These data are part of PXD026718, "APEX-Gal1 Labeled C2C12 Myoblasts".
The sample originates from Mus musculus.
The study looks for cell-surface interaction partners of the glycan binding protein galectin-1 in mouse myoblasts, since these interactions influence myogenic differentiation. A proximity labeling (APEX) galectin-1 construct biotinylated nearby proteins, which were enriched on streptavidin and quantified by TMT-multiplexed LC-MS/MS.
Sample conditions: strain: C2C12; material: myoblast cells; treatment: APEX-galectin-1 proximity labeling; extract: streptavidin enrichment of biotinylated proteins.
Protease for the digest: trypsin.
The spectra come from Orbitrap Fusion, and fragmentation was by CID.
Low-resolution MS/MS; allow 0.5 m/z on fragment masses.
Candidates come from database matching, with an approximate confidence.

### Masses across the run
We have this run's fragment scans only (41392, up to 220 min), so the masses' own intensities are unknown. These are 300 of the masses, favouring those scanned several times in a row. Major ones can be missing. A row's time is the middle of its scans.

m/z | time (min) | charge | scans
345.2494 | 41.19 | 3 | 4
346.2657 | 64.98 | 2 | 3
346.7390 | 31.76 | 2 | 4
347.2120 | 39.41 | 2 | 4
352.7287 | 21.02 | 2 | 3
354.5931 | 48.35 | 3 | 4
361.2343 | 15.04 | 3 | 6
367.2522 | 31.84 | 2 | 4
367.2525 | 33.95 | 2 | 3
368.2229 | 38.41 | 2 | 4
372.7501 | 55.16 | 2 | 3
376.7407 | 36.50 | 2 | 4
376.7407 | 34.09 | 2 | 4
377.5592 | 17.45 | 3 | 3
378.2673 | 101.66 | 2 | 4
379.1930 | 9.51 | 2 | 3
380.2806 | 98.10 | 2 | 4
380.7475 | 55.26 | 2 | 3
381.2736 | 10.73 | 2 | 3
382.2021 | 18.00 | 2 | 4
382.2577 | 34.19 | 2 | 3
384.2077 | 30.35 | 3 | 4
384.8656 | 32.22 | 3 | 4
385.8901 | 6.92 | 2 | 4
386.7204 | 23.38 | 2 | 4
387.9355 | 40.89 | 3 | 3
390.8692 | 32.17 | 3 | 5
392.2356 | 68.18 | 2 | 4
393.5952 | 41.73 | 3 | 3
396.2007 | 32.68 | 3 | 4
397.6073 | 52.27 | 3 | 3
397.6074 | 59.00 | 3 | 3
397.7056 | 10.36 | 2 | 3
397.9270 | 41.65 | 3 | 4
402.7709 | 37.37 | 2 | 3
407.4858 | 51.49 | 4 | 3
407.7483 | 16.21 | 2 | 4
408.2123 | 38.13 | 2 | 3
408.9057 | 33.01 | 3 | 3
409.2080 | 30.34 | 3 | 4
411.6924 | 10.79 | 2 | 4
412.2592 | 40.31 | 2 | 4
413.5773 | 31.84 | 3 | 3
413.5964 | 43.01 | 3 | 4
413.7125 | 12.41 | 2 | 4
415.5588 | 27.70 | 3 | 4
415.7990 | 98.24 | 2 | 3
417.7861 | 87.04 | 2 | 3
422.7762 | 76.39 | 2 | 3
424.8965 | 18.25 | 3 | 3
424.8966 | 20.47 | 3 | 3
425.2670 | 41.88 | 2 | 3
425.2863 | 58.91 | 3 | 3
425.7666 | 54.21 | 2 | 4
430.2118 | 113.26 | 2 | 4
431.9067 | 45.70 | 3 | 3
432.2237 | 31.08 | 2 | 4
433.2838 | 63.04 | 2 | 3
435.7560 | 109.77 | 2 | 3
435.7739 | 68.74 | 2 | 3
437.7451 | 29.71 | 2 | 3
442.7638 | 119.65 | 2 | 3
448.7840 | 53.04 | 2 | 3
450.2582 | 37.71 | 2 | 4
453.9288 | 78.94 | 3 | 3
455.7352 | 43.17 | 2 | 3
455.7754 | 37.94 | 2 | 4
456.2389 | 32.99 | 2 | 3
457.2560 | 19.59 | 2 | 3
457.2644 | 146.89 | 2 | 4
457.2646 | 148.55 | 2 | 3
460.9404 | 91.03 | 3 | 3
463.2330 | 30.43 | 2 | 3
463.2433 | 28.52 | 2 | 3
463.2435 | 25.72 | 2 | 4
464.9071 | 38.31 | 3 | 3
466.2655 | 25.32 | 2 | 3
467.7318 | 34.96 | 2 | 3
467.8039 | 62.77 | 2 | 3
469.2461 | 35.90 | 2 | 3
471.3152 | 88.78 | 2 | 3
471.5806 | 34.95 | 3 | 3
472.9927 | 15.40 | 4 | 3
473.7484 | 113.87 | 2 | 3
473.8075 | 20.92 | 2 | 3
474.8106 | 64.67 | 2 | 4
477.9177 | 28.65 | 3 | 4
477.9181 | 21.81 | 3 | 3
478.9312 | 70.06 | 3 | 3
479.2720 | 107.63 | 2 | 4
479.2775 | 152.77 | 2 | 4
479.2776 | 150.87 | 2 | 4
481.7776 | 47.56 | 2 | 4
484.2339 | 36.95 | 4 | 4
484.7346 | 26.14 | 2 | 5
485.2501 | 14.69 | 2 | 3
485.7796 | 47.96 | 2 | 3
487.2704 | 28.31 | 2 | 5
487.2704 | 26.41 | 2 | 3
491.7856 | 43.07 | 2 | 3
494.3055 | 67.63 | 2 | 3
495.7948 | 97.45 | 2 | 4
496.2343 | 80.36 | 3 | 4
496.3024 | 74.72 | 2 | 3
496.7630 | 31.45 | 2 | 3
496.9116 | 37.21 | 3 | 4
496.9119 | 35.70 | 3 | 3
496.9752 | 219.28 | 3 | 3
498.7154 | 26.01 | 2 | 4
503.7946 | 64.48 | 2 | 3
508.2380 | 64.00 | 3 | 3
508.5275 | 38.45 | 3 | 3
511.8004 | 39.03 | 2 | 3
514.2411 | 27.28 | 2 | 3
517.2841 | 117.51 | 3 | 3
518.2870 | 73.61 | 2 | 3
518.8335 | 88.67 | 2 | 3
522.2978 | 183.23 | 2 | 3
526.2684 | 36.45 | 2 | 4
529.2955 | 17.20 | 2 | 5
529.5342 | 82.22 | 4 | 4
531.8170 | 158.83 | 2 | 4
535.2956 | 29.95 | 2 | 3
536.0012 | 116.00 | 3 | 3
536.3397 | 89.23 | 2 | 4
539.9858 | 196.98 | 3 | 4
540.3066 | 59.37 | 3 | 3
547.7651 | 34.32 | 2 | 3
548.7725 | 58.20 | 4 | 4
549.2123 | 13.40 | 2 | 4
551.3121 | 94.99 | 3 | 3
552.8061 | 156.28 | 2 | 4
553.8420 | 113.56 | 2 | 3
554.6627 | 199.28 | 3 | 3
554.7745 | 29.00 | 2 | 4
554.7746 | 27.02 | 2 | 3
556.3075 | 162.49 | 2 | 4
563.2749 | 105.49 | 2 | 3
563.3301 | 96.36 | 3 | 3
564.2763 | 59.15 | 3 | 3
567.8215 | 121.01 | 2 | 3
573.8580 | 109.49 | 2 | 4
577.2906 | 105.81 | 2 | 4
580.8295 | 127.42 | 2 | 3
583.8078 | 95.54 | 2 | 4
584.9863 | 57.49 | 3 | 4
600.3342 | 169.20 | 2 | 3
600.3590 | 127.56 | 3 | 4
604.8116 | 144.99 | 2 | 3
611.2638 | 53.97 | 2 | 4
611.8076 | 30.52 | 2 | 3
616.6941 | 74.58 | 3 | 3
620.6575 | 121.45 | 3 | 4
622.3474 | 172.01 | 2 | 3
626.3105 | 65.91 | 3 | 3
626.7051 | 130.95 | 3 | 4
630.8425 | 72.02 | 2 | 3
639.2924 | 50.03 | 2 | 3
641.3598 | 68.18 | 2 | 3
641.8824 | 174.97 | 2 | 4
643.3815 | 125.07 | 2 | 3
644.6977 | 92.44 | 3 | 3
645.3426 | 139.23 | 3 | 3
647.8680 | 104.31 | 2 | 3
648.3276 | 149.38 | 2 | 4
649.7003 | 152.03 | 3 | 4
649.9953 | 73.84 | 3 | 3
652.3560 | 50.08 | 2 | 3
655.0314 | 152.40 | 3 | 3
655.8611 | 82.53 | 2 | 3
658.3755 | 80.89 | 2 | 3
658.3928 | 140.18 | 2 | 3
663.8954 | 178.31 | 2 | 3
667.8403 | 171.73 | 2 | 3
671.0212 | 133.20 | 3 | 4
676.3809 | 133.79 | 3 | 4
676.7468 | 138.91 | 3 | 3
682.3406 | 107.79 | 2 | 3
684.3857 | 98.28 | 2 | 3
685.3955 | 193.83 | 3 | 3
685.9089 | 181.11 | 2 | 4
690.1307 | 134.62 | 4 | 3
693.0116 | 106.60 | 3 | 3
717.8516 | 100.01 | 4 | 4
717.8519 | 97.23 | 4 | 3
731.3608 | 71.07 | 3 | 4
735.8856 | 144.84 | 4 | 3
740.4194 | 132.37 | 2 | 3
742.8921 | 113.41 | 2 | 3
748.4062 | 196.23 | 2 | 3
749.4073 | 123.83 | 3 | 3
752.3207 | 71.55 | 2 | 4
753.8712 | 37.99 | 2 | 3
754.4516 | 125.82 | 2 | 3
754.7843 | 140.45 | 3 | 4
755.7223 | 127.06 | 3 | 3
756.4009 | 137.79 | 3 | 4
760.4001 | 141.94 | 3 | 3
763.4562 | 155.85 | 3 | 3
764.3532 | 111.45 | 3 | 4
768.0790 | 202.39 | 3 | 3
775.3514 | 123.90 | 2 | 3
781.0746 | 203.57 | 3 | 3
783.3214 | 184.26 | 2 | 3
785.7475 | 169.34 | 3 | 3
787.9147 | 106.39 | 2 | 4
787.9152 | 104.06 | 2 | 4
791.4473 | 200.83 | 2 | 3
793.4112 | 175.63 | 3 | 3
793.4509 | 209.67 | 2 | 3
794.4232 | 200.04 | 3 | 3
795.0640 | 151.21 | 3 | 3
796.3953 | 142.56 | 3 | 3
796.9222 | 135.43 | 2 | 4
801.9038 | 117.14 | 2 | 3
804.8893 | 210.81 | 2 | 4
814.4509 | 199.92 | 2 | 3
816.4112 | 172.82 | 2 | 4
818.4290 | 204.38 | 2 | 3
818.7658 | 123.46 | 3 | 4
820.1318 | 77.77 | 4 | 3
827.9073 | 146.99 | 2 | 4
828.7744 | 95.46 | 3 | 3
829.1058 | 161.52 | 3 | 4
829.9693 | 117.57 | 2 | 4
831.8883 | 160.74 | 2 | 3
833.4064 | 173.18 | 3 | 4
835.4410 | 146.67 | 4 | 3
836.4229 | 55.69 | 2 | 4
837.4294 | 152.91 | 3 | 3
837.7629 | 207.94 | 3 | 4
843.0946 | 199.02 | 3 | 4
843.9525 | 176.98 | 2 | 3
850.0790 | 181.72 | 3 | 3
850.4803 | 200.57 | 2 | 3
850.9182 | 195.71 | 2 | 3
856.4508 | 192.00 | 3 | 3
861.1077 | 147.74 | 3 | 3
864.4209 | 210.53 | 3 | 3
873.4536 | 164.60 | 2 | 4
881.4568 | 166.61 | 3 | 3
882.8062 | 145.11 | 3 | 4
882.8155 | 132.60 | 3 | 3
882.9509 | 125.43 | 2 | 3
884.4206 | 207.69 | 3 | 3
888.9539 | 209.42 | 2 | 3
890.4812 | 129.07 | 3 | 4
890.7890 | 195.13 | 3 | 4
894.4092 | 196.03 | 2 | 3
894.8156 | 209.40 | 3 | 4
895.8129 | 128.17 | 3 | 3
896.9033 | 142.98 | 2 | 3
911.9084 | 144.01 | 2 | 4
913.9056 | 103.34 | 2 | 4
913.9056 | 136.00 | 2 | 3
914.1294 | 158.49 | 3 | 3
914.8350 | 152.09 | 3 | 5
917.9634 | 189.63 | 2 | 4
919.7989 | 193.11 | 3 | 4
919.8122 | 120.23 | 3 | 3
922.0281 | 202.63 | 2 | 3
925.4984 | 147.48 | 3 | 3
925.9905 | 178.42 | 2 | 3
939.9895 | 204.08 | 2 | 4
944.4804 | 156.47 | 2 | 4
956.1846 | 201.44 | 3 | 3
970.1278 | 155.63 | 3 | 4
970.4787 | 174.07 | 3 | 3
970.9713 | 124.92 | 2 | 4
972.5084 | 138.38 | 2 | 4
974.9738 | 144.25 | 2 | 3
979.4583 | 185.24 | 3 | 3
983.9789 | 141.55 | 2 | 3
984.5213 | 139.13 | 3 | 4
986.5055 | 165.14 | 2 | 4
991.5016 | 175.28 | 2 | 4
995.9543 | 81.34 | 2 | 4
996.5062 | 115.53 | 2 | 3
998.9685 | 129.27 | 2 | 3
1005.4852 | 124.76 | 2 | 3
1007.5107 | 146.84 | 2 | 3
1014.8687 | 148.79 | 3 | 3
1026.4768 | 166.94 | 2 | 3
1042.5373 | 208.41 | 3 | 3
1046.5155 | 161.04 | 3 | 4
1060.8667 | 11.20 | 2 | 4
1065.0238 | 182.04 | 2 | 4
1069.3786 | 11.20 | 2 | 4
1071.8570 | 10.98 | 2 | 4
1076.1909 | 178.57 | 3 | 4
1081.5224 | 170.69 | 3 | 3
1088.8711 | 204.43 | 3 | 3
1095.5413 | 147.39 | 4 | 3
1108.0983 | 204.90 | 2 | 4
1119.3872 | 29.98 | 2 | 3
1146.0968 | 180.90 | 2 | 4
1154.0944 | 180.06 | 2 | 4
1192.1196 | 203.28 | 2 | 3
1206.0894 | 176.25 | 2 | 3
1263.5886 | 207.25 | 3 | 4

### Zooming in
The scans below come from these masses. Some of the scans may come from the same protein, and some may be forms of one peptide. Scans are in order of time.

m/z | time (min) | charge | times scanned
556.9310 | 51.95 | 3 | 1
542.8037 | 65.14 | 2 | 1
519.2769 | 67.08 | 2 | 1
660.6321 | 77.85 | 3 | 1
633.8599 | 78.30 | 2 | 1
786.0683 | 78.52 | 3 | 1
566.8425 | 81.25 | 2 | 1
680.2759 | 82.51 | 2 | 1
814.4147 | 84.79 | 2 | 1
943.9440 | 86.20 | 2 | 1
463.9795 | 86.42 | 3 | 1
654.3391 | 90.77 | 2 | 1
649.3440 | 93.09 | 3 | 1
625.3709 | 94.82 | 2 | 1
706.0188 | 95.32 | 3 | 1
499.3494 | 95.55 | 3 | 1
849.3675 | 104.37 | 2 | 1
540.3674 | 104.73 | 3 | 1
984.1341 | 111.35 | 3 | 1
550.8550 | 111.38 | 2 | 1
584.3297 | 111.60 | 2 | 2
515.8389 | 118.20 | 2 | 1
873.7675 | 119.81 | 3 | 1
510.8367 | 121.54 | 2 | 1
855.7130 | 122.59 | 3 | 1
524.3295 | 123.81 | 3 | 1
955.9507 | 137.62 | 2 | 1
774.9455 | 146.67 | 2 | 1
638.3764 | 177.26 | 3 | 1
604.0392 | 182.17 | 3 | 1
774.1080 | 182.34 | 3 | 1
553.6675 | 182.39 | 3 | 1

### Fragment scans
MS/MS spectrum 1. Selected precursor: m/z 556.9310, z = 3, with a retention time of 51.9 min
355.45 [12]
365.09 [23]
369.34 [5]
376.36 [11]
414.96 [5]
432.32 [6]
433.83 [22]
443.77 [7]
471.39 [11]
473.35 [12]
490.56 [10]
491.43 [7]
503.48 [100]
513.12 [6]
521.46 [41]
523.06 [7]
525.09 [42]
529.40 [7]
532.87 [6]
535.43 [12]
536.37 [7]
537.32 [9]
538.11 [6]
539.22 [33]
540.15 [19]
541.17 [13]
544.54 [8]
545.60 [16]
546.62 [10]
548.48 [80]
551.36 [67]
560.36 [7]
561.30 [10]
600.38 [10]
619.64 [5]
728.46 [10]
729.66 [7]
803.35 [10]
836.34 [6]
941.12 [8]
Plausible peptides:
#1 (+229.16)-LPC(+57.02)HENQEC(+57.02)PR [95%]
From: Isoform C of Fibulin-1 (Fbln1, Q08879-2)
Ion assignments: 369.34 [b4 2+] | 432.32 [y3] | 433.83 [b5 2+] | 535.43 [y8 2+] | 551.36 [precursor-H2O 3+] | 561.30 [y4] | 600.38 [b3] | 619.64 [b8 2+] | 803.35 [y6]

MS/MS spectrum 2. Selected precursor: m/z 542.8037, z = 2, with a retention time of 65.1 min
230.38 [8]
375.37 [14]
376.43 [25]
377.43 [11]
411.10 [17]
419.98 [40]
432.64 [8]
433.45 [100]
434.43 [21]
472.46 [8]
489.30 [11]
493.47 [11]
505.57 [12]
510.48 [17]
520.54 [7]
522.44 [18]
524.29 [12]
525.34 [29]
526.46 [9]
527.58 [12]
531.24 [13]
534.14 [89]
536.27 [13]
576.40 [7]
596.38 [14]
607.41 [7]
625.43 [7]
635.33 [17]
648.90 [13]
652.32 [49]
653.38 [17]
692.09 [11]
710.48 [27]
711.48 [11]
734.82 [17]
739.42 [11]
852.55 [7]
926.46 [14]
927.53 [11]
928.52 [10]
Plausible peptides:
#1 VFQNYGK(+229.16) [99%]
From: Annexin A1 (Anxa1, P10107)
Ion assignments: 375.37 [b3] | 376.43 [y1] | 419.98 [y5 2+] | 433.45 [y2] | 434.43 [y2 M+1] | 472.46 [b4-NH3] | 489.30 [b4] | 493.47 [y6 2+] | 534.14 [precursor-H2O 2+] | 596.38 [y3] | 635.33 [b5-NH3] | 652.32 [b5] | 653.38 [b5 M+1] | 710.48 [y4] | 711.48 [y4 M+1]

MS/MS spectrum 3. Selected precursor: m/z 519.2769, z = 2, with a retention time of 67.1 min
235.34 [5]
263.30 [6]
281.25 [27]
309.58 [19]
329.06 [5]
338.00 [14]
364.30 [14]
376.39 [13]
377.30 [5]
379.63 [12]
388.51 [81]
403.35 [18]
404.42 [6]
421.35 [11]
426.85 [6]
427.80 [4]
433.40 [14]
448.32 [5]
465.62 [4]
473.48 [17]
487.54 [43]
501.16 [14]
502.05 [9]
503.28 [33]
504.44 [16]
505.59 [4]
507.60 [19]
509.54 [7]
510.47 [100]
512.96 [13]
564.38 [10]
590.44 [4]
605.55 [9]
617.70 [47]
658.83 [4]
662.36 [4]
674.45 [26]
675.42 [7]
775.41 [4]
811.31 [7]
Plausible peptides:
#1 DFTGPSGK(+229.16) [95%]
From: EMILIN-1 (Emilin1, Q99K41)
Ion assignments: 235.34 [a2] | 263.30 [b2] | 309.58 [y4 2+] | 338.00 [y5 2+] | 364.30 [b3] | 376.39 [y1] | 388.51 [y6 2+] | 403.35 [b4-H2O] | 404.42 [b4-H2O M+1] | 421.35 [b4] | 433.40 [y2] | 510.47 [precursor-H2O 2+] | 617.70 [y4] | 662.36 [b7] | 674.45 [y5] | 675.42 [y5 M+1]

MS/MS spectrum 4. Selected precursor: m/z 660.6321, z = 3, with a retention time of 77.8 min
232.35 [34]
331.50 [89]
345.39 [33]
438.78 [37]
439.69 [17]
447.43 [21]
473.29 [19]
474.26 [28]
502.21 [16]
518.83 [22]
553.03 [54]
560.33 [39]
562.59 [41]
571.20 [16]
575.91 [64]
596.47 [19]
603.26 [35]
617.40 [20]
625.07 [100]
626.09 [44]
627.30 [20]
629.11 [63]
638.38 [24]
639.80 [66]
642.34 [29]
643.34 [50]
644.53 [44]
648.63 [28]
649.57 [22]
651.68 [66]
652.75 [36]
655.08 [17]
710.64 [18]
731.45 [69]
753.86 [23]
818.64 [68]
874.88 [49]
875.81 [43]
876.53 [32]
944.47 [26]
Plausible peptides:
#1 (+229.16)-GDEGC(+57.02)GAC(+57.02)GGVQEELGR [90%]
From: EMILIN-1 (Emilin1, Q99K41)
Ion assignments: 232.35 [y2] | 345.39 [y3] | 474.26 [y4] | 518.83 [b8 2+] | 553.03 [y10 2+] | 575.91 [b10 2+] | 603.26 [y5] | 655.08 [precursor-H2O 3+] | 731.45 [y6] | 753.86 [b13 2+] | 818.64 [b14 2+] | 874.88 [b15 2+] | 876.53 [b7] | 944.47 [y9]

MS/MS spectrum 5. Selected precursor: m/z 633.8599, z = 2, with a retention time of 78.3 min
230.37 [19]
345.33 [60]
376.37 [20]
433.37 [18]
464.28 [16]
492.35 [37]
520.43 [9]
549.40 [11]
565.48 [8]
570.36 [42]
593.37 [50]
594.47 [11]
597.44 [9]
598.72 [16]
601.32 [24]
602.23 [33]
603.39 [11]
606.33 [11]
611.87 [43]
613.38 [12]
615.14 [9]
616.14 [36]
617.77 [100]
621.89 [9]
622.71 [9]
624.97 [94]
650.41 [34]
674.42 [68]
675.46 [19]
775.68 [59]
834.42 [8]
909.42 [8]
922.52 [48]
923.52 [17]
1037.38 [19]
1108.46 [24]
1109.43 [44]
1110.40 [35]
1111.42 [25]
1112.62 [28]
Relative to scan 3, this peptide measures about 229.17 Da heavier. The peaks in common include that scan's y1, y2 and y5. Shifted by that mass: that scan's b2 to 492.35, b3 to 593.37, b4 to 650.41.
Plausible peptides:
#1 (+229.16)-DFTGPSGK(+229.16) [99%]
From: EMILIN-1 (Emilin1, Q99K41)
Ion assignments: 345.33 [b1] | 376.37 [y1] | 433.37 [y2] | 464.28 [a2] | 492.35 [b2] | 520.43 [y3] | 565.48 [a3] | 593.37 [b3] | 594.47 [b3 M+1] | 624.97 [precursor-H2O 2+] | 650.41 [b4] | 674.42 [y5] | 675.46 [y5 M+1] | 775.68 [y6] | 834.42 [b6] | 922.52 [y7] | 923.52 [y7 M+1]

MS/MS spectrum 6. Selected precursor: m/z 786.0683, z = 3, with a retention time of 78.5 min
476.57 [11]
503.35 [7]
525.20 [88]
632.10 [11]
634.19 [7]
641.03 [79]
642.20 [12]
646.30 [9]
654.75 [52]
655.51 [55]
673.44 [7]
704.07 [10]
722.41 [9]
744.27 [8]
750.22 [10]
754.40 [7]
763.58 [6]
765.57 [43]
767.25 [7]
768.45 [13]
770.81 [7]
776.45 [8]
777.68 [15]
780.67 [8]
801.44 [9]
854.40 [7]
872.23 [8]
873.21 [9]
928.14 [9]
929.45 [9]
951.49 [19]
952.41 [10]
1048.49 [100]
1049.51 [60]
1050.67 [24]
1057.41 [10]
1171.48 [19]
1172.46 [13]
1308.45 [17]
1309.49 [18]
Plausible peptides:
#1 (+229.16)-GSELGGAAGQGGHPPGYTSLASR [99%]
From: EMILIN-1 (Emilin1, Q99K41)
Ion assignments: 476.57 [y14 3+ or y9 2+] | 503.35 [b3] | 525.20 [y10 2+] | 634.19 [y6] | 646.30 [b13-NH3 2+ or b13-H2O 2+] | 654.75 [b13 2+] | 673.44 [b5] | 801.44 [b7] | 872.23 [b8] | 929.45 [b9] | 951.49 [y9] | 952.41 [y9 M+1] | 1048.49 [y10] | 1049.51 [y10 M+1] | 1057.41 [b10] | 1171.48 [b12] | 1172.46 [b12 M+1] | 1308.45 [b13]

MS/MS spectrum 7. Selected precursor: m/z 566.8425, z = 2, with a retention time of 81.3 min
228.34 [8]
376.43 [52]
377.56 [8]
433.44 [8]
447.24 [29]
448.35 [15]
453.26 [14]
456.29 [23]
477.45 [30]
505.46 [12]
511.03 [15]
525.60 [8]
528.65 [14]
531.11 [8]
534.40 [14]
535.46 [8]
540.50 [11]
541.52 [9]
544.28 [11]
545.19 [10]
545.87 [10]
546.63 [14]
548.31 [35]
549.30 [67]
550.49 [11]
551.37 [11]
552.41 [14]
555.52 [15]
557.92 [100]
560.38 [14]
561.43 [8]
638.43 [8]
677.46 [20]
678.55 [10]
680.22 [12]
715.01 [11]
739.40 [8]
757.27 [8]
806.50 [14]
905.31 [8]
Plausible peptides:
#1 INVELSTK(+229.16) [99%]
From: RNA-binding protein 14 (Rbm14, Q8C2Q3)
Ion assignments: 376.43 [y1] | 377.56 [y1 M+1] | 453.26 [y6 2+] | 456.29 [b4] | 477.45 [y2] | 551.37 [b5-H2O] | 552.41 [b5-NH3] | 557.92 [precursor-H2O 2+] | 638.43 [b6-H2O] | 677.46 [y4] | 678.55 [y4 M+1] | 739.40 [b7-H2O] | 757.27 [b7] | 806.50 [y5]

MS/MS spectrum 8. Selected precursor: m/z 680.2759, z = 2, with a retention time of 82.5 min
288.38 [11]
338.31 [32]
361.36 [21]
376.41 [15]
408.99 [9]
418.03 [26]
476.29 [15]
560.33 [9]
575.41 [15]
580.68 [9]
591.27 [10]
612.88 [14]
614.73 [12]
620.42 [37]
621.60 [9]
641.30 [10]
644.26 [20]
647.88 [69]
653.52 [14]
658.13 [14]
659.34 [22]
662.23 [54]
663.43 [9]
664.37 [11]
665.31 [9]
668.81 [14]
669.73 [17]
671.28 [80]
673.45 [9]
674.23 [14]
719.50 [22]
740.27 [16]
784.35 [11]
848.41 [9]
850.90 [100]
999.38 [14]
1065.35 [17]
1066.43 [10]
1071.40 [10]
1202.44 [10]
Plausible peptides:
#1 MYGC(+57.02)EVGSDWR [99%]
From: H-2 class I histocompatibility antigen, K-K alpha chain (H2-K1, P04223)
Ion assignments: 361.36 [y2] | 476.29 [y3] | 614.73 [y10 2+] | 620.42 [y5] | 621.60 [y5 M+1] | 641.30 [b5] | 671.28 [precursor-H2O 2+] | 719.50 [y6] | 740.27 [b6] | 848.41 [y7] | 999.38 [b9] | 1065.35 [y9] | 1066.43 [y9 M+1]

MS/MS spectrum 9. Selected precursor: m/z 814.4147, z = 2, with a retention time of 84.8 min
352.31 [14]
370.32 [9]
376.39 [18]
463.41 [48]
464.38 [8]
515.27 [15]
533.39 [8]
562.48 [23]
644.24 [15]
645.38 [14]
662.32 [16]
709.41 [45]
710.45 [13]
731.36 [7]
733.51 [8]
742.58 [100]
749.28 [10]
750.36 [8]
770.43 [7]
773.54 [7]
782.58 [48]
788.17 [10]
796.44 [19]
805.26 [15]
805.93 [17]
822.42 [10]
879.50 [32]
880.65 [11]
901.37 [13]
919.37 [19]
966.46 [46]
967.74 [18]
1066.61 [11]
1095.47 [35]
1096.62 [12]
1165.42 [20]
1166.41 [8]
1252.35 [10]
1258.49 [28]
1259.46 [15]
Plausible peptides:
#1 SGPGAYESGIM(+15.99)VSK(+229.16) [99%]
From: Voltage-dependent calcium channel subunit alpha-2/delta-1 (Cacna2d1, O08532)
Ion assignments: 352.31 [b5-H2O] | 370.32 [b5] | 376.39 [y1] | 463.41 [y2] | 464.38 [y2 M+1] | 515.27 [b6-H2O] | 533.39 [b6] | 562.48 [y3] | 644.24 [b7-H2O] | 662.32 [b7] | 709.41 [y4] | 710.45 [y4 M+1] | 731.36 [b8-H2O] | 733.51 [y12-H2O 2+] | 742.58 [y12 2+] | 749.28 [b8] | 788.17 [b9-H2O] | 822.42 [y5] | 879.50 [y6] | 880.65 [y6 M+1] | 901.37 [b10-H2O] | 919.37 [b10] | 966.46 [y7] | 1066.61 [b11] | 1095.47 [y8] | 1096.62 [y8 M+1] | 1165.42 [b12] | 1166.41 [b12 M+1] | 1252.35 [b13] | 1258.49 [y9] | 1259.46 [y9 M+1]

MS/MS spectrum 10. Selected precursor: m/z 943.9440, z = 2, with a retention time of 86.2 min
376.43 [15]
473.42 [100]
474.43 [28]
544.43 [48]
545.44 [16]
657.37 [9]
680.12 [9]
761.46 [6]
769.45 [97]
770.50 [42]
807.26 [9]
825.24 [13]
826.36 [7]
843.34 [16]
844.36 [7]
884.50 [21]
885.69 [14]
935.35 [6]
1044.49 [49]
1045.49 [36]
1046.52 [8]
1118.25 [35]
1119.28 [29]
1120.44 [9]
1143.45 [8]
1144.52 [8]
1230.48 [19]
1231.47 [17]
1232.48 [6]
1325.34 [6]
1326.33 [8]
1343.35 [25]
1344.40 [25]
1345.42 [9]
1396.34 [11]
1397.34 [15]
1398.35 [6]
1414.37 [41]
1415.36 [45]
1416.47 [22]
Plausible peptides:
#1 SYDYQSVC(+57.02)DPGAAPK(+229.16) [99%]
From: Voltage-dependent calcium channel subunit alpha-2/delta-1 (Cacna2d1, O08532)
Ion assignments: 376.43 [y1] | 473.42 [y2] | 474.43 [y2 M+1] | 544.43 [y3] | 545.44 [y3 M+1] | 657.37 [b5] | 680.12 [y11 2+] | 761.46 [y12 2+] | 769.45 [y6] | 770.50 [y6 M+1] | 825.24 [b7-H2O] | 843.34 [b7] | 844.36 [b7 M+1] | 884.50 [y7] | 885.69 [y7 M+1] | 1044.49 [y8] | 1045.49 [y8 M+1] | 1118.25 [b9] | 1119.28 [b9 M+1] | 1143.45 [y9] | 1230.48 [y10] | 1231.47 [y10 M+1] | 1325.34 [b12-H2O] | 1326.33 [b12-NH3] | 1343.35 [b12] | 1344.40 [b12 M+1] | 1396.34 [b13-H2O] | 1414.37 [b13] | 1415.36 [b13 M+1]

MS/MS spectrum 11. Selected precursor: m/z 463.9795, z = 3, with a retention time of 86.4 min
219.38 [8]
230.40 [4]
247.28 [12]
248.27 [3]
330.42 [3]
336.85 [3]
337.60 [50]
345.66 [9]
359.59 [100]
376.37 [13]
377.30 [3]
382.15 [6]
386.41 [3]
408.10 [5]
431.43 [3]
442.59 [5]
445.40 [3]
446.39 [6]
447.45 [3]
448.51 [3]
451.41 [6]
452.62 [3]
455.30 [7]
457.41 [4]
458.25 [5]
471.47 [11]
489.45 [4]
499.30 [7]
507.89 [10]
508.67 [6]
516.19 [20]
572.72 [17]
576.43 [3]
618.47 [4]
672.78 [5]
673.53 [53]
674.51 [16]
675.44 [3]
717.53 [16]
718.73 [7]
Plausible peptides:
#1 VFIK(+229.16)PSIK(+229.16) [99%]
From: Flavin-containing monooxygenase 1 (Fmo1, P50285)
Ion assignments: 247.28 [b2] | 337.60 [y4 2+] | 359.59 [b4 2+] | 376.37 [y1] | 377.30 [y1 M+1] | 451.41 [b6 2+] | 471.47 [y2-H2O] | 489.45 [y2] | 507.89 [b7 2+] | 516.19 [y5 2+] | 572.72 [y6 2+] | 576.43 [y3] | 673.53 [y4] | 674.51 [y4 M+1] | 717.53 [b4] | 718.73 [b4 M+1]

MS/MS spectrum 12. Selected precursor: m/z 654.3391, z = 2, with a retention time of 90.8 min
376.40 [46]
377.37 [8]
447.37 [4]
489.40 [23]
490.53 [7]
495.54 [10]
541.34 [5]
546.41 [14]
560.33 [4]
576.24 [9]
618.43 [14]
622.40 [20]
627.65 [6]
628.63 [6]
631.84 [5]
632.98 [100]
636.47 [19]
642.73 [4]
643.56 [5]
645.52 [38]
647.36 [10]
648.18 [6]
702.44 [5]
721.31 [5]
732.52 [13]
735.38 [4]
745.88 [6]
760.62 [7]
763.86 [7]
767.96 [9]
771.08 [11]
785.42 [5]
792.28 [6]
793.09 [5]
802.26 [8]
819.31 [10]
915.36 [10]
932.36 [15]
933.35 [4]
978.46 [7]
Plausible peptides:
#1 SEIDMNEIK(+229.16) [99%]
From: Annexin A1 (Anxa1, P10107)
Ion assignments: 376.40 [y1] | 377.37 [y1 M+1] | 489.40 [y2] | 490.53 [y2 M+1] | 546.41 [y7 2+] | 576.24 [b5] | 618.43 [y3] | 645.52 [precursor-H2O 2+] | 732.52 [y4] | 802.26 [b7-NH3] | 819.31 [b7] | 915.36 [b8-NH3] | 932.36 [b8] | 933.35 [b8 M+1] | 978.46 [y6]

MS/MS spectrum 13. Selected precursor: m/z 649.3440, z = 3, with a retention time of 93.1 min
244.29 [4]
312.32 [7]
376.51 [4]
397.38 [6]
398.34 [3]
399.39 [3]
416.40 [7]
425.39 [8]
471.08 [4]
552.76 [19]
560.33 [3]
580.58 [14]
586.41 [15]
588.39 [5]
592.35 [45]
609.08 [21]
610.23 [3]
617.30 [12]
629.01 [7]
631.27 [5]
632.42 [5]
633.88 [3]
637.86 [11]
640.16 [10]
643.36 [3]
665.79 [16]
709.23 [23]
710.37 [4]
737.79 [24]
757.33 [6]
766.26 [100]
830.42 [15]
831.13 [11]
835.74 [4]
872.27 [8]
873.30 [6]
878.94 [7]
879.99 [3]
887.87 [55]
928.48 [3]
Plausible peptides:
#1 TANEGGSLLYEQLGHK(+229.16) [99%]
From: Sodium-coupled neutral amino acid symporter 2 (Slc38a2, Q8CFE6)
Ion assignments: 552.76 [y7 2+] | 592.35 [y14 3+] | 609.08 [y8 2+] | 617.30 [b7] | 665.79 [y9 2+] | 709.23 [y10 2+] | 737.79 [y11 2+] | 766.26 [y12 2+] | 830.42 [y13 2+] | 887.87 [y14 2+]

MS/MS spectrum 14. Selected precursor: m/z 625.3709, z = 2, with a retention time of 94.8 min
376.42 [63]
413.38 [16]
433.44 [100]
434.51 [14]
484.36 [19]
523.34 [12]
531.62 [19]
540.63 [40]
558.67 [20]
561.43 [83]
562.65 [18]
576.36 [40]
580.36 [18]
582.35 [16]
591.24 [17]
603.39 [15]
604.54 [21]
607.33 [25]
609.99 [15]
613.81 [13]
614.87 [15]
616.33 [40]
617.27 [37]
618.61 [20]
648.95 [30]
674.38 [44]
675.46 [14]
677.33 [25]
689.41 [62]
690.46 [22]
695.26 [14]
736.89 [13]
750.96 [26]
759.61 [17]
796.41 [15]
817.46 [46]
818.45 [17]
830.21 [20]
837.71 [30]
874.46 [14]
Plausible peptides:
#1 AVELYIQGK(+229.16) [99%]
From: Voltage-dependent calcium channel subunit alpha-2/delta-1 (Cacna2d1, O08532)
Ion assignments: 376.42 [y1] | 413.38 [b4] | 433.44 [y2] | 434.51 [y2 M+1] | 540.63 [y7 2+] | 561.43 [y3] | 576.36 [b5] | 616.33 [precursor-H2O 2+] | 674.38 [y4] | 675.46 [y4 M+1] | 689.41 [b6] | 690.46 [b6 M+1] | 817.46 [b7] | 818.45 [b7 M+1] | 837.71 [y5] | 874.46 [b8]

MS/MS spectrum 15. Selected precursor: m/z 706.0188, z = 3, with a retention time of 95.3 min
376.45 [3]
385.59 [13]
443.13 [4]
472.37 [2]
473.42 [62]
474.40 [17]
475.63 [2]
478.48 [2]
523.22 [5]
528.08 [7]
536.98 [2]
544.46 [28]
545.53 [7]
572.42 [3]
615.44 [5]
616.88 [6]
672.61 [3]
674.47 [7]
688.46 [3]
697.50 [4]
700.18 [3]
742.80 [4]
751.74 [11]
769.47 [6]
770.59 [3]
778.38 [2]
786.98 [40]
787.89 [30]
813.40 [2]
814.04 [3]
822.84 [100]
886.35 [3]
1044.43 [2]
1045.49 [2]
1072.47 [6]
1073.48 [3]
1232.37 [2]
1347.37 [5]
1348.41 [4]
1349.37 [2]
Compared with scan 10, this peptide measures about 229.16 Da heavier. Recurring here: that scan's y1, y2, y3, y6 and y8. Shifted by that mass: that scan's b5 to 886.35, b7 to 1072.47.
Plausible peptides:
#1 (+229.16)-SYDYQSVC(+57.02)DPGAAPK(+229.16) [99%]
From: Voltage-dependent calcium channel subunit alpha-2/delta-1 (Cacna2d1, O08532)
Ion assignments: 376.45 [y1] | 385.59 [y6 2+] | 473.42 [y2] | 474.40 [y2 M+1] | 544.46 [y3] | 545.53 [y3 M+1] | 572.42 [y9 2+] | 615.44 [y4] | 616.88 [b8 2+] | 672.61 [y5] | 674.47 [b9 2+] | 700.18 [precursor-H2O 3+] | 751.74 [b11 2+] | 769.47 [y6] | 770.59 [y6 M+1] | 786.98 [b12 2+] | 813.40 [b13-H2O 2+] | 822.84 [b13 2+] | 886.35 [b5] | 1044.43 [y8] | 1072.47 [b7] | 1073.48 [b7 M+1]

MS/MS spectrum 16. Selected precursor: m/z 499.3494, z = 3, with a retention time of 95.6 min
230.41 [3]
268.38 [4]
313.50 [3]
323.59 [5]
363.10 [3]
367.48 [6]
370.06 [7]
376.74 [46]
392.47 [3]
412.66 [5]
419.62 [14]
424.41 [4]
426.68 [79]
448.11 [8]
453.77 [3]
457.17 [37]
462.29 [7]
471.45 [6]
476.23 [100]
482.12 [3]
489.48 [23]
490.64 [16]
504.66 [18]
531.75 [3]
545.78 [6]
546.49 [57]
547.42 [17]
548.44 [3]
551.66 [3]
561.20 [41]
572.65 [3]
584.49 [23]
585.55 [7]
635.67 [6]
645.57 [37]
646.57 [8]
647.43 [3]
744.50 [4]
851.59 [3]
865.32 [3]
Plausible peptides:
#1 LLK(+229.16)PAVVGIK(+229.16) [99%]
From: Voltage-dependent calcium channel subunit alpha-2/delta-1 (Cacna2d1, O08532)
Ion assignments: 376.74 [b5 2+] | 426.68 [b6 2+] | 457.17 [y7 2+] | 471.45 [y2-H2O] | 476.23 [b7 2+] | 489.48 [y2] | 504.66 [b8 2+] | 546.49 [y3] | 547.42 [y3 M+1] | 561.20 [b9 2+] | 584.49 [b3] | 585.55 [b3 M+1] | 635.67 [y8 2+] | 645.57 [y4] | 646.57 [y4 M+1]

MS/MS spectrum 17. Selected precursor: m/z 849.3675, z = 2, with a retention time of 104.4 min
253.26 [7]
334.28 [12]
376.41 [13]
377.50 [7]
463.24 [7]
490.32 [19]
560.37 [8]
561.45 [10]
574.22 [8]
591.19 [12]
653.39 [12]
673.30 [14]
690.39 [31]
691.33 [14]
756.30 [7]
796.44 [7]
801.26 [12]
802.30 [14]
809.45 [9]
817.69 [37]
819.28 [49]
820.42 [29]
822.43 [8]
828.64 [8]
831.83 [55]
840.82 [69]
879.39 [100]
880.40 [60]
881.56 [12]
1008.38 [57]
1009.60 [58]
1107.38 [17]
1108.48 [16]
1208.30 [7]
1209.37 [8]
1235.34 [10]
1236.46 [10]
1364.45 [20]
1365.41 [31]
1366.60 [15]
Plausible peptides:
#1 WM(+15.99)EQVEPEYWER [99%]
From: H-2 class I histocompatibility antigen, K-K alpha chain (H2-K1, P04223)
Ion assignments: 334.28 [b2] | 463.24 [b3] | 490.32 [y3] | 574.22 [b4-NH3] | 591.19 [b4] | 653.39 [y4] | 673.30 [b5-NH3] | 690.39 [b5] | 691.33 [b5 M+1] | 756.30 [y11 2+] | 801.26 [b6-H2O] | 802.30 [b6-NH3] | 819.28 [b6] | 820.42 [b6 M+1] | 840.82 [precursor-H2O 2+] | 879.39 [y6] | 880.40 [y6 M+1] | 1008.38 [y7] | 1107.38 [y8] | 1208.30 [b9] | 1235.34 [y9] | 1236.46 [y9 M+1] | 1364.45 [y10]

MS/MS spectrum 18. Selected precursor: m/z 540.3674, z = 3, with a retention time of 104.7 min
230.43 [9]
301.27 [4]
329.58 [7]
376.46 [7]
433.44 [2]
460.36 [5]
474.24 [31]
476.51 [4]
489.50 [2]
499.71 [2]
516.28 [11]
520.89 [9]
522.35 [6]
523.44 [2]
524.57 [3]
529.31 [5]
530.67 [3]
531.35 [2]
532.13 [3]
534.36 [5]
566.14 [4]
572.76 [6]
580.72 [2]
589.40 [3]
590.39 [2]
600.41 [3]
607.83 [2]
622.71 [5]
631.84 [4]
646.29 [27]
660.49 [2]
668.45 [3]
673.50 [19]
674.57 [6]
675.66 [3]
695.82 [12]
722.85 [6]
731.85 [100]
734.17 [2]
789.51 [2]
Against scan 11, the neutral mass is about 229.16 Da heavier. The peaks in common include scan 11's y1, y2, y4, y5 2+ and y6 2+. Shifted by that mass, divided by the ion's charge: scan 11's b2 to 476.51, b4 2+ to 474.24, b6 2+ to 566.14, b7 2+ to 622.71.
Plausible peptides:
#1 (+229.16)-VFIK(+229.16)PSIK(+229.16) [99%]
From: Flavin-containing monooxygenase 1 (Fmo1, P50285)
Ion assignments: 376.46 [y1] | 474.24 [b4 2+] | 476.51 [b2] | 489.50 [y2] | 516.28 [y5 2+] | 566.14 [b6 2+] | 572.76 [y6 2+] | 589.40 [b3] | 622.71 [b7 2+] | 646.29 [y7 2+] | 673.50 [y4] | 674.57 [y4 M+1]

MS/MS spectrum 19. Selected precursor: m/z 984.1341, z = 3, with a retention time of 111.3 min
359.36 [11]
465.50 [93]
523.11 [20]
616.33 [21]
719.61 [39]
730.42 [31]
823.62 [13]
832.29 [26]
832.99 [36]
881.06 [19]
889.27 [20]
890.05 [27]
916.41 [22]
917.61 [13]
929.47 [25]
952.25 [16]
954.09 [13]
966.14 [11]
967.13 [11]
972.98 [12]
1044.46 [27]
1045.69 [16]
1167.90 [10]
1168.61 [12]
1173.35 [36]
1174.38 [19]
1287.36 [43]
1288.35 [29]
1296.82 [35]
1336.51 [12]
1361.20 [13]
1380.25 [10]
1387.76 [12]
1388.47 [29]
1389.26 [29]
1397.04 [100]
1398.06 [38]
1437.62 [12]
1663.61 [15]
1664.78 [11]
Plausible peptides:
#1 (+229.16)-EAGENWQENPETYEDSFYK(+229.16)R [99%]
From: Voltage-dependent calcium channel subunit alpha-2/delta-1 (Cacna2d1, O08532)
Ion assignments: 359.36 [b1] | 465.50 [y5 2+] | 616.33 [b4] | 719.61 [y9 2+] | 730.42 [b5] | 832.29 [y11 2+] | 889.27 [b13 2+ or y12 2+] | 916.41 [b6] | 929.47 [y5] | 954.09 [y13 2+ or b14 2+] | 1044.46 [y6 or b7] | 1167.90 [y16 2+] | 1173.35 [y7 or b8] | 1287.36 [b9] | 1288.35 [b9 M+1] | 1296.82 [y19 2+] | 1336.51 [y8] | 1388.47 [b19 2+] | 1437.62 [y9] | 1663.61 [y11] | 1664.78 [y11 M+1]

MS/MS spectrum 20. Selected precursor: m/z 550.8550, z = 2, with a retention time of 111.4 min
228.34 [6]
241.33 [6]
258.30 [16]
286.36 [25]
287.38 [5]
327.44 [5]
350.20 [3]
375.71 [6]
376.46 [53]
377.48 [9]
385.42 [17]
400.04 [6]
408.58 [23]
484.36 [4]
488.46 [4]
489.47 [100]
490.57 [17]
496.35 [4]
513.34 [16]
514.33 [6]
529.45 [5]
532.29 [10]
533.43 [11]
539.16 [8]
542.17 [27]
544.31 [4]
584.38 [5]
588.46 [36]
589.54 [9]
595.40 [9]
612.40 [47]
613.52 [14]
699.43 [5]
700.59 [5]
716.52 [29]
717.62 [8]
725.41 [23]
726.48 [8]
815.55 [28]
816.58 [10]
Plausible peptides:
#1 WVVQVLK(+229.16) [98%]
From: Flavin-containing monooxygenase 1 (Fmo1, P50285)
Ion assignments: 258.30 [a2] | 286.36 [b2] | 376.46 [y1] | 377.48 [y1 M+1] | 385.42 [b3] | 408.58 [y5 2+] | 489.47 [y2] | 490.57 [y2 M+1] | 496.35 [b4-NH3] | 513.34 [b4] | 514.33 [b4 M+1] | 542.17 [precursor-H2O 2+] | 584.38 [a5] | 588.46 [y3] | 589.54 [y3 M+1] | 595.40 [b5-NH3] | 612.40 [b5] | 613.52 [b5 M+1] | 699.43 [y4-NH3] | 716.52 [y4] | 717.62 [y4 M+1] | 725.41 [b6] | 726.48 [b6 M+1] | 815.55 [y5] | 816.58 [y5 M+1]

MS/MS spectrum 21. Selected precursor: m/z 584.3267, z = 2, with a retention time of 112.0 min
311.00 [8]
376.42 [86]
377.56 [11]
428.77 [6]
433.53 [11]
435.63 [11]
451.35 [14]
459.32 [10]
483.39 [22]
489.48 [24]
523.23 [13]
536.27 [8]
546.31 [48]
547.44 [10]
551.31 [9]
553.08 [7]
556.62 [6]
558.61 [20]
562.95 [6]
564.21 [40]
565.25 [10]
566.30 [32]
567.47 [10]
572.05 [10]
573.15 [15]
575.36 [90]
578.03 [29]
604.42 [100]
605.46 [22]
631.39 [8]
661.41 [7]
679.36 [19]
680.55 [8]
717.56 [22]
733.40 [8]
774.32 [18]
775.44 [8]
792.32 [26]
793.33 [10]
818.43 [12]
Plausible peptides:
#1 SDFTIDLK(+229.16) [99%]
From: Beta-1,3-glucosyltransferase (B3glct, Q8BHT6)
Ion assignments: 376.42 [y1] | 377.56 [y1 M+1] | 451.35 [b4] | 483.39 [y6 2+] | 489.48 [y2] | 536.27 [a5] | 546.31 [b5-H2O] | 547.44 [b5-H2O M+1] | 564.21 [b5] | 565.25 [b5 M+1] | 575.36 [precursor-H2O 2+] | 604.42 [y3] | 605.46 [y3 M+1] | 661.41 [b6-H2O] | 679.36 [b6] | 680.55 [b6 M+1] | 717.56 [y4] | 792.32 [b7] | 793.33 [b7 M+1] | 818.43 [y5]

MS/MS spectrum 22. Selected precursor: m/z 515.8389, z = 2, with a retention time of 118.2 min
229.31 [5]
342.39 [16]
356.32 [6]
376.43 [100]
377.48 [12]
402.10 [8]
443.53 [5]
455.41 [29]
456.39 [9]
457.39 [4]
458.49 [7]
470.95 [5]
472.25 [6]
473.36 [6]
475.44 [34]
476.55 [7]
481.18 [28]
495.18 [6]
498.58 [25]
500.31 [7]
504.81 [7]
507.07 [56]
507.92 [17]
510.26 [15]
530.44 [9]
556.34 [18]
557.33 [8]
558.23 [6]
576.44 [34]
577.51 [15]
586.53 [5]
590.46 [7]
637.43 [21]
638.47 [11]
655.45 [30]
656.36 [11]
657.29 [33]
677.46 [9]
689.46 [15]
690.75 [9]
Plausible peptides:
#1 DLLLTVK(+229.16) [98%]
From: Isoform C of Fibulin-1 (Fbln1, Q08879-2) (or a close relative)
Ion assignments: 229.31 [b2] | 342.39 [b3] | 376.43 [y1] | 377.48 [y1 M+1] | 455.41 [b4] | 456.39 [b4 M+1] | 475.44 [y2] | 476.55 [y2 M+1] | 507.07 [precursor-H2O 2+] | 556.34 [b5] | 557.33 [b5 M+1] | 576.44 [y3] | 577.51 [y3 M+1] | 637.43 [b6-H2O] | 638.47 [b6-H2O M+1] | 655.45 [b6] | 656.36 [b6 M+1] | 689.46 [y4]

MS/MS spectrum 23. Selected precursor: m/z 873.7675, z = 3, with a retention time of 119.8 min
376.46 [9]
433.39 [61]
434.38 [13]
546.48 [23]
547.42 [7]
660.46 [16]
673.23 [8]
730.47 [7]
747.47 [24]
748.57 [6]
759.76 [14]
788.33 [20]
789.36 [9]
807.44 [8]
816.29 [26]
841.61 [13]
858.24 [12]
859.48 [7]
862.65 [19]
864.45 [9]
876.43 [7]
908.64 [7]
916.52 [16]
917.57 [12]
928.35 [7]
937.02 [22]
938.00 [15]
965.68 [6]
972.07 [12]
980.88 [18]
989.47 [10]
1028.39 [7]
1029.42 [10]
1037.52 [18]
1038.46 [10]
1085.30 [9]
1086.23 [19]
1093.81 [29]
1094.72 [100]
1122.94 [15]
Plausible peptides:
#1 SHYADVDPENQNFLLESNLGK(+229.16) [99%]
From: Sodium-coupled neutral amino acid symporter 2 (Slc38a2, Q8CFE6)
Ion assignments: 433.39 [y2] | 434.38 [y2 M+1] | 546.48 [y3] | 547.42 [y3 M+1] | 660.46 [y4] | 673.23 [b6] | 730.47 [y5-NH3] | 747.47 [y5] | 748.57 [y5 M+1] | 759.76 [b13 2+] | 788.33 [b7] | 789.36 [b7 M+1] | 816.29 [b14 2+] | 876.43 [y6] | 916.52 [y14 2+] | 937.02 [b16 2+] | 980.88 [b17 2+] | 989.47 [y7] | 1028.39 [b18-H2O 2+] | 1037.52 [b18 2+] | 1122.94 [b20 2+]

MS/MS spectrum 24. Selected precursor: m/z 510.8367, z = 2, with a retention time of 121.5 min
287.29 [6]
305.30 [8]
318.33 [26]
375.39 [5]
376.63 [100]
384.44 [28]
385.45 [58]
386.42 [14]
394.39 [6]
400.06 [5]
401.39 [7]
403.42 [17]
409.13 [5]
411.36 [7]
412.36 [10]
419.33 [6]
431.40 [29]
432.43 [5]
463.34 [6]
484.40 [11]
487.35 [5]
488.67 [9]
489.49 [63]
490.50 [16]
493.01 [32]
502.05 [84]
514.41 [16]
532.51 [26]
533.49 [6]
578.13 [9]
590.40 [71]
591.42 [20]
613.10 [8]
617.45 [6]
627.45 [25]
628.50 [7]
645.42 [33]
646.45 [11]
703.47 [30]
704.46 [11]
Plausible peptides:
#1 FGILTLK(+229.16) [98%]
From: Leukocyte surface antigen CD47 (Cd47, Q61735)
Ion assignments: 318.33 [b3] | 376.63 [y1] | 409.13 [y5 2+] | 431.40 [b4] | 432.43 [b4 M+1] | 489.49 [y2] | 490.50 [y2 M+1] | 502.05 [precursor-H2O 2+] | 514.41 [b5-H2O] | 532.51 [b5] | 533.49 [b5 M+1] | 590.40 [y3] | 591.42 [y3 M+1] | 627.45 [b6-H2O] | 628.50 [b6-H2O M+1] | 645.42 [b6] | 646.45 [b6 M+1] | 703.47 [y4] | 704.46 [y4 M+1]

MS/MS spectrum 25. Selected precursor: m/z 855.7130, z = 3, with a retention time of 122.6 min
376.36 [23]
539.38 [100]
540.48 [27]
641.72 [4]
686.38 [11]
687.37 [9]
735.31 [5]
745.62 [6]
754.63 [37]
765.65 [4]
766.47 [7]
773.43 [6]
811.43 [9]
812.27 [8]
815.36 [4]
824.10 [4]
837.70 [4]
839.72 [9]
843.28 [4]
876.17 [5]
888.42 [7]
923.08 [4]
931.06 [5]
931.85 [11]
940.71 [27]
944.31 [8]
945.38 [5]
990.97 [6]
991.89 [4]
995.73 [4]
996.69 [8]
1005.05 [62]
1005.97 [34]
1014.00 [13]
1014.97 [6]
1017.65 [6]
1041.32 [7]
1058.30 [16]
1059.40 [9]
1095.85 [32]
Plausible peptides:
#1 EAGENWQENPETYEDSFYK(+229.16) [99%]
From: Voltage-dependent calcium channel subunit alpha-2/delta-1 (Cacna2d1, O08532)
Ion assignments: 376.36 [y1] | 539.38 [y2] | 540.48 [y2 M+1] | 686.38 [y3] | 754.63 [y10 2+] | 773.43 [y4] | 811.43 [y11 2+] | 815.36 [b7] | 839.72 [b14 2+] | 876.17 [y12 2+] | 888.42 [y5] | 940.71 [b16 2+] | 944.31 [b8] | 945.38 [b8 M+1] | 1005.05 [b17-H2O 2+] | 1014.00 [b17 2+] | 1017.65 [y6] | 1058.30 [b9] | 1059.40 [b9 M+1] | 1095.85 [b18 2+]

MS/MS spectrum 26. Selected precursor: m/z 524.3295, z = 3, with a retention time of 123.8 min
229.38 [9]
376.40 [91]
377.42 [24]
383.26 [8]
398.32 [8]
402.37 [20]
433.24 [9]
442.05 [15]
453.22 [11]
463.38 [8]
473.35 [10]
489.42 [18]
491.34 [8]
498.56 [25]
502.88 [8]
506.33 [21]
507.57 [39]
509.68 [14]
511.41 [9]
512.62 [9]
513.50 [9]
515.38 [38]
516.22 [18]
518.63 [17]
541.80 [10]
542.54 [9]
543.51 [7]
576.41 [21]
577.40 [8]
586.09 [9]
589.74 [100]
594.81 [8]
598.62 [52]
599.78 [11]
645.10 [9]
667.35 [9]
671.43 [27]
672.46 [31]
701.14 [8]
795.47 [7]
Plausible peptides:
#1 VAIVGAGVSGLASIK(+229.16) [99%]
From: Flavin-containing monooxygenase 1 (Fmo1, P50285)
Ion assignments: 376.40 [y1] | 377.42 [y1 M+1] | 383.26 [b4] | 453.22 [y7 2+] | 489.42 [y2] | 498.56 [b12 2+] | 511.41 [b6] | 518.63 [precursor-H2O 3+] | 541.80 [b13 2+] | 576.41 [y3] | 577.40 [y3 M+1] | 589.74 [b14-H2O 2+] | 594.81 [y11 2+] | 598.62 [b14 2+] | 667.35 [b8] | 701.14 [y13 2+]

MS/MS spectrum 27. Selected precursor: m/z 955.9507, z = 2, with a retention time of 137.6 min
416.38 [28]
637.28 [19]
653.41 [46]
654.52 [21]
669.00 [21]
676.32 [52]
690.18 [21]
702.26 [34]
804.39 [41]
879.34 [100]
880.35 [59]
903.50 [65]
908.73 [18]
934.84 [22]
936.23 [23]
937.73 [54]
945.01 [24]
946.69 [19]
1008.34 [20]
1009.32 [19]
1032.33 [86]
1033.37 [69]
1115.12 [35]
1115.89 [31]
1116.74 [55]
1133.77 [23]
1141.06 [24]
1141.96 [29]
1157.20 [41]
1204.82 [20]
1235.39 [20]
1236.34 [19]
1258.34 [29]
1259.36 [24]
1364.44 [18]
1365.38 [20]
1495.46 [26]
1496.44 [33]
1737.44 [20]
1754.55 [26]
Relative to scan 17, this peptide measures about 213.17 Da heavier. Shared peaks include that scan's y4, y6, y7, y9 and y10. Shifted by that mass: that scan's b3 to 676.32, b4 to 804.39, b5 to 903.50, b6 to 1032.33.
Plausible peptides:
#1 (+229.16)-WMEQVEPEYWER [99%]
From: H-2 class I histocompatibility antigen, K-K alpha chain (H2-K1, P04223)
Ion assignments: 416.38 [b1] | 653.41 [y4] | 654.52 [y4 M+1] | 676.32 [b3] | 804.39 [b4] | 879.34 [y6] | 880.35 [y6 M+1] | 903.50 [b5] | 946.69 [precursor-H2O 2+] | 1008.34 [y7] | 1032.33 [b6] | 1033.37 [b6 M+1] | 1235.39 [y9] | 1236.34 [y9 M+1] | 1258.34 [b8] | 1259.36 [b8 M+1] | 1364.44 [y10] | 1495.46 [y11]

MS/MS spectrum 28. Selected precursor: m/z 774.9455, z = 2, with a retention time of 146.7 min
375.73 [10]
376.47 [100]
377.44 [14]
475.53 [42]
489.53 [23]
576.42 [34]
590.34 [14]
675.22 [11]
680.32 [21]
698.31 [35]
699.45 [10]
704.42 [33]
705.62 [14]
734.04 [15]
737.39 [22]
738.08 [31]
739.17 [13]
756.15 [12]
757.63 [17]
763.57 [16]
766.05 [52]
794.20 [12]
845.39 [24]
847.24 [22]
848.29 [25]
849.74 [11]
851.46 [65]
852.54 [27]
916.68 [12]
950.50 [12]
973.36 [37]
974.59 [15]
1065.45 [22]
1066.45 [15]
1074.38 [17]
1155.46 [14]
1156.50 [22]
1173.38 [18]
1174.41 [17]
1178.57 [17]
Plausible peptides:
#1 AEGILDVFQTVK(+229.16) [99%]
From: Receptor-type tyrosine-protein phosphatase alpha (Ptpra, P18052)
Ion assignments: 376.47 [y1] | 377.44 [y1 M+1] | 475.53 [y2 or y6 2+] | 576.42 [y3] | 680.32 [b7-H2O] | 698.31 [b7] | 699.45 [b7 M+1] | 704.42 [y4] | 766.05 [precursor-H2O 2+] | 845.39 [b8] | 851.46 [y5] | 852.54 [y5 M+1] | 950.50 [y6] | 973.36 [b9] | 1065.45 [y7] | 1066.45 [y7 M+1] | 1074.38 [b10] | 1155.46 [b11-H2O] | 1156.50 [b11-NH3] | 1173.38 [b11] | 1178.57 [y8]

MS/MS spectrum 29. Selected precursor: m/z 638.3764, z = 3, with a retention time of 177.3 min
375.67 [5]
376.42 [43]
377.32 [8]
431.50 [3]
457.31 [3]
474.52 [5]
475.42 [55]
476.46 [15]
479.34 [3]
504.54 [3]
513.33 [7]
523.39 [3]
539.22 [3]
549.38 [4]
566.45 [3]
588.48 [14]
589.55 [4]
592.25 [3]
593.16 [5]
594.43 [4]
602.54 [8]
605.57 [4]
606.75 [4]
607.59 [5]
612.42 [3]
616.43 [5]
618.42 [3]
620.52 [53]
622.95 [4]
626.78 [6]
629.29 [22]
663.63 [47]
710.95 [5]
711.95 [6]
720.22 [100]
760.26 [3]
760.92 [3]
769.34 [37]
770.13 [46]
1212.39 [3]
Plausible peptides:
#1 EAVVNTQELLDLLVK(+229.16) [90%]
From: Pre-mRNA-processing-splicing factor 8 (Prpf8, Q99PV0)
Ion assignments: 376.42 [y1] | 377.32 [y1 M+1] | 457.31 [y2-H2O] | 475.42 [y2] | 476.46 [y2 M+1] | 513.33 [b5] | 549.38 [b10 2+] | 588.48 [y3] | 589.55 [y3 M+1] | 663.63 [b12 2+] | 710.95 [b13-H2O 2+] | 720.22 [b13 2+] | 769.34 [b14 2+]

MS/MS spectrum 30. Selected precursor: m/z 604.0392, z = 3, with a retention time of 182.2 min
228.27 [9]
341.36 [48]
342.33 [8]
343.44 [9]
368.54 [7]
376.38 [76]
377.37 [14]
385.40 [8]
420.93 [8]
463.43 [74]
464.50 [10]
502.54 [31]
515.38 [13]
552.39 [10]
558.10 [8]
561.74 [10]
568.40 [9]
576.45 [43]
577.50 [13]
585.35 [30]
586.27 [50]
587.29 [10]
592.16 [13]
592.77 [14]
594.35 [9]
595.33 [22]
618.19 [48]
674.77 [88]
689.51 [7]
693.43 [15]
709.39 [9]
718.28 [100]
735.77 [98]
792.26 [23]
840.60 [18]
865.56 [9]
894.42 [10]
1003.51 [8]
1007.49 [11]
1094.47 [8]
Plausible peptides:
#1 NLLPTPIVSWLISK(+229.16) [90%]
From: Flavin-containing monooxygenase 1 (Fmo1, P50285)
Ion assignments: 228.27 [b2] | 341.36 [b3] | 376.38 [y1] | 377.37 [y1 M+1] | 463.43 [y2] | 464.50 [y2 M+1] | 552.39 [b10-H2O 2+] | 561.74 [b10 2+] | 576.45 [y3] | 577.50 [y3 M+1] | 618.19 [b11 2+] | 674.77 [b12 2+] | 689.51 [y4] | 718.28 [b13 2+] | 735.77 [y11 2+] | 792.26 [y12 2+]

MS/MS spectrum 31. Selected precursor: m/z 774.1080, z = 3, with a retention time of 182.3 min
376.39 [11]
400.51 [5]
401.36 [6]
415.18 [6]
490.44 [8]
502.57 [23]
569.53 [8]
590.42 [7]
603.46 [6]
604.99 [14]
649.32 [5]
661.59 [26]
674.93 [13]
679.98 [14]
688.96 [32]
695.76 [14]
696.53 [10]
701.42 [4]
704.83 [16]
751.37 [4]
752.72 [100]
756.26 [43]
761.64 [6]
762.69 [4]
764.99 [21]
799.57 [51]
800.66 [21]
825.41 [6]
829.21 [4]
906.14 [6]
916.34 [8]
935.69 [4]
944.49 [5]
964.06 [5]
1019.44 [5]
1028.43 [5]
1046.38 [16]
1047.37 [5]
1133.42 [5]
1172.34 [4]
Plausible peptides:
#1 (+229.16)-YPDFAAGWALSIPLVNK(+229.16) [90%]
From: Beta-1,3-glucosyltransferase (B3glct, Q8BHT6)
Ion assignments: 376.39 [y1] | 400.51 [y5 2+] | 569.53 [b8 2+] | 604.99 [b9 2+] | 661.59 [b10 2+] | 704.83 [b11 2+] | 752.72 [b12-H2O 2+ or b4] | 761.64 [b12 2+] | 799.57 [y5] | 800.66 [y5 M+1]

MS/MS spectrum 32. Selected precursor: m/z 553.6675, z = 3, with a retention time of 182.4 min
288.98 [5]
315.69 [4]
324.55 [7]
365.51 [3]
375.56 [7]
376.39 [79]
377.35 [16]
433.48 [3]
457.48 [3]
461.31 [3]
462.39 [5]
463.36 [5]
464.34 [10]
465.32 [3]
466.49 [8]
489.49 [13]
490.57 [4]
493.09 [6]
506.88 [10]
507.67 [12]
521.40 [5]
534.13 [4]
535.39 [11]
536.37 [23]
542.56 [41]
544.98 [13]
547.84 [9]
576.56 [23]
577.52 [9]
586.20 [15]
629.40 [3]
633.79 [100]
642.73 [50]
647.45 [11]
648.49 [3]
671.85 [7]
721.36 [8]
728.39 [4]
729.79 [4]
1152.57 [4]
Plausible peptides:
#1 ISVSDLINGIASLK(+229.16) [85%]
From: Leukocyte surface antigen CD47 (Cd47, Q61735)
Ion assignments: 288.98 [y3 2+] | 324.55 [y4 2+] | 376.39 [y1] | 377.35 [y1 M+1] | 457.48 [y7-H2O 2+] | 466.49 [y7 2+] | 489.49 [y2] | 490.57 [y2 M+1] | 506.88 [b10 2+] | 542.56 [b11 2+] | 547.84 [precursor-H2O 3+] | 576.56 [y3] | 577.52 [y3 M+1] | 586.20 [b12 2+] | 629.40 [y4-H2O] | 633.79 [b13-H2O 2+] | 642.73 [b13 2+] | 647.45 [y4] | 648.49 [y4 M+1] | 728.39 [b7]

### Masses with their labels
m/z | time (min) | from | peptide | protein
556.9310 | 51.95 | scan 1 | (+229.16)-LPC(+57.02)HENQEC(+57.02)PR | Fbln1
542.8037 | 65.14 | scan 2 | VFQNYGK(+229.16) | Anxa1
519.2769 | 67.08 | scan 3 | DFTGPSGK(+229.16) | Emilin1
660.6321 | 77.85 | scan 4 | (+229.16)-GDEGC(+57.02)GAC(+57.02)GGVQEELGR | Emilin1
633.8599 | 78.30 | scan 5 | (+229.16)-DFTGPSGK(+229.16) | Emilin1
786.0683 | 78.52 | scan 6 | (+229.16)-GSELGGAAGQGGHPPGYTSLASR | Emilin1
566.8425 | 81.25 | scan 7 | INVELSTK(+229.16) | Rbm14
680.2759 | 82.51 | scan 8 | MYGC(+57.02)EVGSDWR | H2-K1
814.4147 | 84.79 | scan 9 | SGPGAYESGIM(+15.99)VSK(+229.16) | Cacna2d1
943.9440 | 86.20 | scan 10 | SYDYQSVC(+57.02)DPGAAPK(+229.16) | Cacna2d1
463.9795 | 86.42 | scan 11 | VFIK(+229.16)PSIK(+229.16) | Fmo1
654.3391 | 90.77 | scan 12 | SEIDMNEIK(+229.16) | Anxa1
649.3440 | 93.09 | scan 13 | TANEGGSLLYEQLGHK(+229.16) | Slc38a2
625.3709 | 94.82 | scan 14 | AVELYIQGK(+229.16) | Cacna2d1
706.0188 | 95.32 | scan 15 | (+229.16)-SYDYQSVC(+57.02)DPGAAPK(+229.16) | Cacna2d1
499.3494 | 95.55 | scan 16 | LLK(+229.16)PAVVGIK(+229.16) | Cacna2d1
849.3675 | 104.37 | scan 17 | WM(+15.99)EQVEPEYWER | H2-K1
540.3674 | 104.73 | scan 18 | (+229.16)-VFIK(+229.16)PSIK(+229.16) | Fmo1
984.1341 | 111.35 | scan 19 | (+229.16)-EAGENWQENPETYEDSFYK(+229.16)R | Cacna2d1
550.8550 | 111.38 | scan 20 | WVVQVLK(+229.16) | Fmo1
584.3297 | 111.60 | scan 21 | SDFTIDLK(+229.16) | B3glct
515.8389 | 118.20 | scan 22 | DLLLTVK(+229.16) | Fbln1 (or a close relative)
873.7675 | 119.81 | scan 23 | SHYADVDPENQNFLLESNLGK(+229.16) | Slc38a2
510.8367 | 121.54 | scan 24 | FGILTLK(+229.16) | Cd47
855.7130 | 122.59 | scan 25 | EAGENWQENPETYEDSFYK(+229.16) | Cacna2d1
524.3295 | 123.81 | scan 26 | VAIVGAGVSGLASIK(+229.16) | Fmo1
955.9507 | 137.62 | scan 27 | (+229.16)-WMEQVEPEYWER | H2-K1
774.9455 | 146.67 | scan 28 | AEGILDVFQTVK(+229.16) | Ptpra
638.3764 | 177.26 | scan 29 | EAVVNTQELLDLLVK(+229.16) | Prpf8
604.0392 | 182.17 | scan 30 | NLLPTPIVSWLISK(+229.16) | Fmo1
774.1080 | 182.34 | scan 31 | (+229.16)-YPDFAAGWALSIPLVNK(+229.16) | B3glct
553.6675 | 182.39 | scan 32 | ISVSDLINGIASLK(+229.16) | Cd47

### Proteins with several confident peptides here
- Scans 1 and 22: 2 peptides of Isoform C of Fibulin-1 (Fbln1, Q08879-2). These scans cover residues 573-583 and 655-661 of its 685 residues. 1 of the peptides could also come from a close relative.
- Scans 2 and 12: 2 peptides of Annexin A1 (Anxa1, P10107). These scans cover residues 236-242 and 304-312 of its 346 residues.
- Scans 3, 4, 5 and 6: 3 peptides of EMILIN-1 (Emilin1, Q99K41). These scans cover residues 385-407, 579-595 and 812-819 of its 1017 residues.
- Scans 8, 17 and 27: 2 peptides of H-2 class I histocompatibility antigen, K-K alpha chain (H2-K1, P04223). These scans cover residues 72-83 and 119-129 of its 369 residues.
- Scans 9, 10, 14, 15, 16, 19 and 25: 6 peptides of Voltage-dependent calcium channel subunit alpha-2/delta-1 (Cacna2d1, O08532). These scans cover residues 747-766, 783-815 and 897-911 of its 1103 residues.
- Scans 11, 18, 20, 26 and 30: 4 peptides of Flavin-containing monooxygenase 1 (Fmo1, P50285). These scans cover residues 5-19, 245-258, 297-304 and 388-394 of its 532 residues.
- Scans 13 and 23: 2 peptides of Sodium-coupled neutral amino acid symporter 2 (Slc38a2, Q8CFE6). These scans cover residues 39-59 and 125-140 of its 504 residues.
- Scans 21 and 31: 2 peptides of Beta-1,3-glucosyltransferase (B3glct, Q8BHT6). These scans cover residues 174-190 and 202-209 of its 489 residues.
- Scans 24 and 32: 2 peptides of Leukocyte surface antigen CD47 (Cd47, Q61735). These scans cover residues 86-99 and 158-164 of its 303 residues.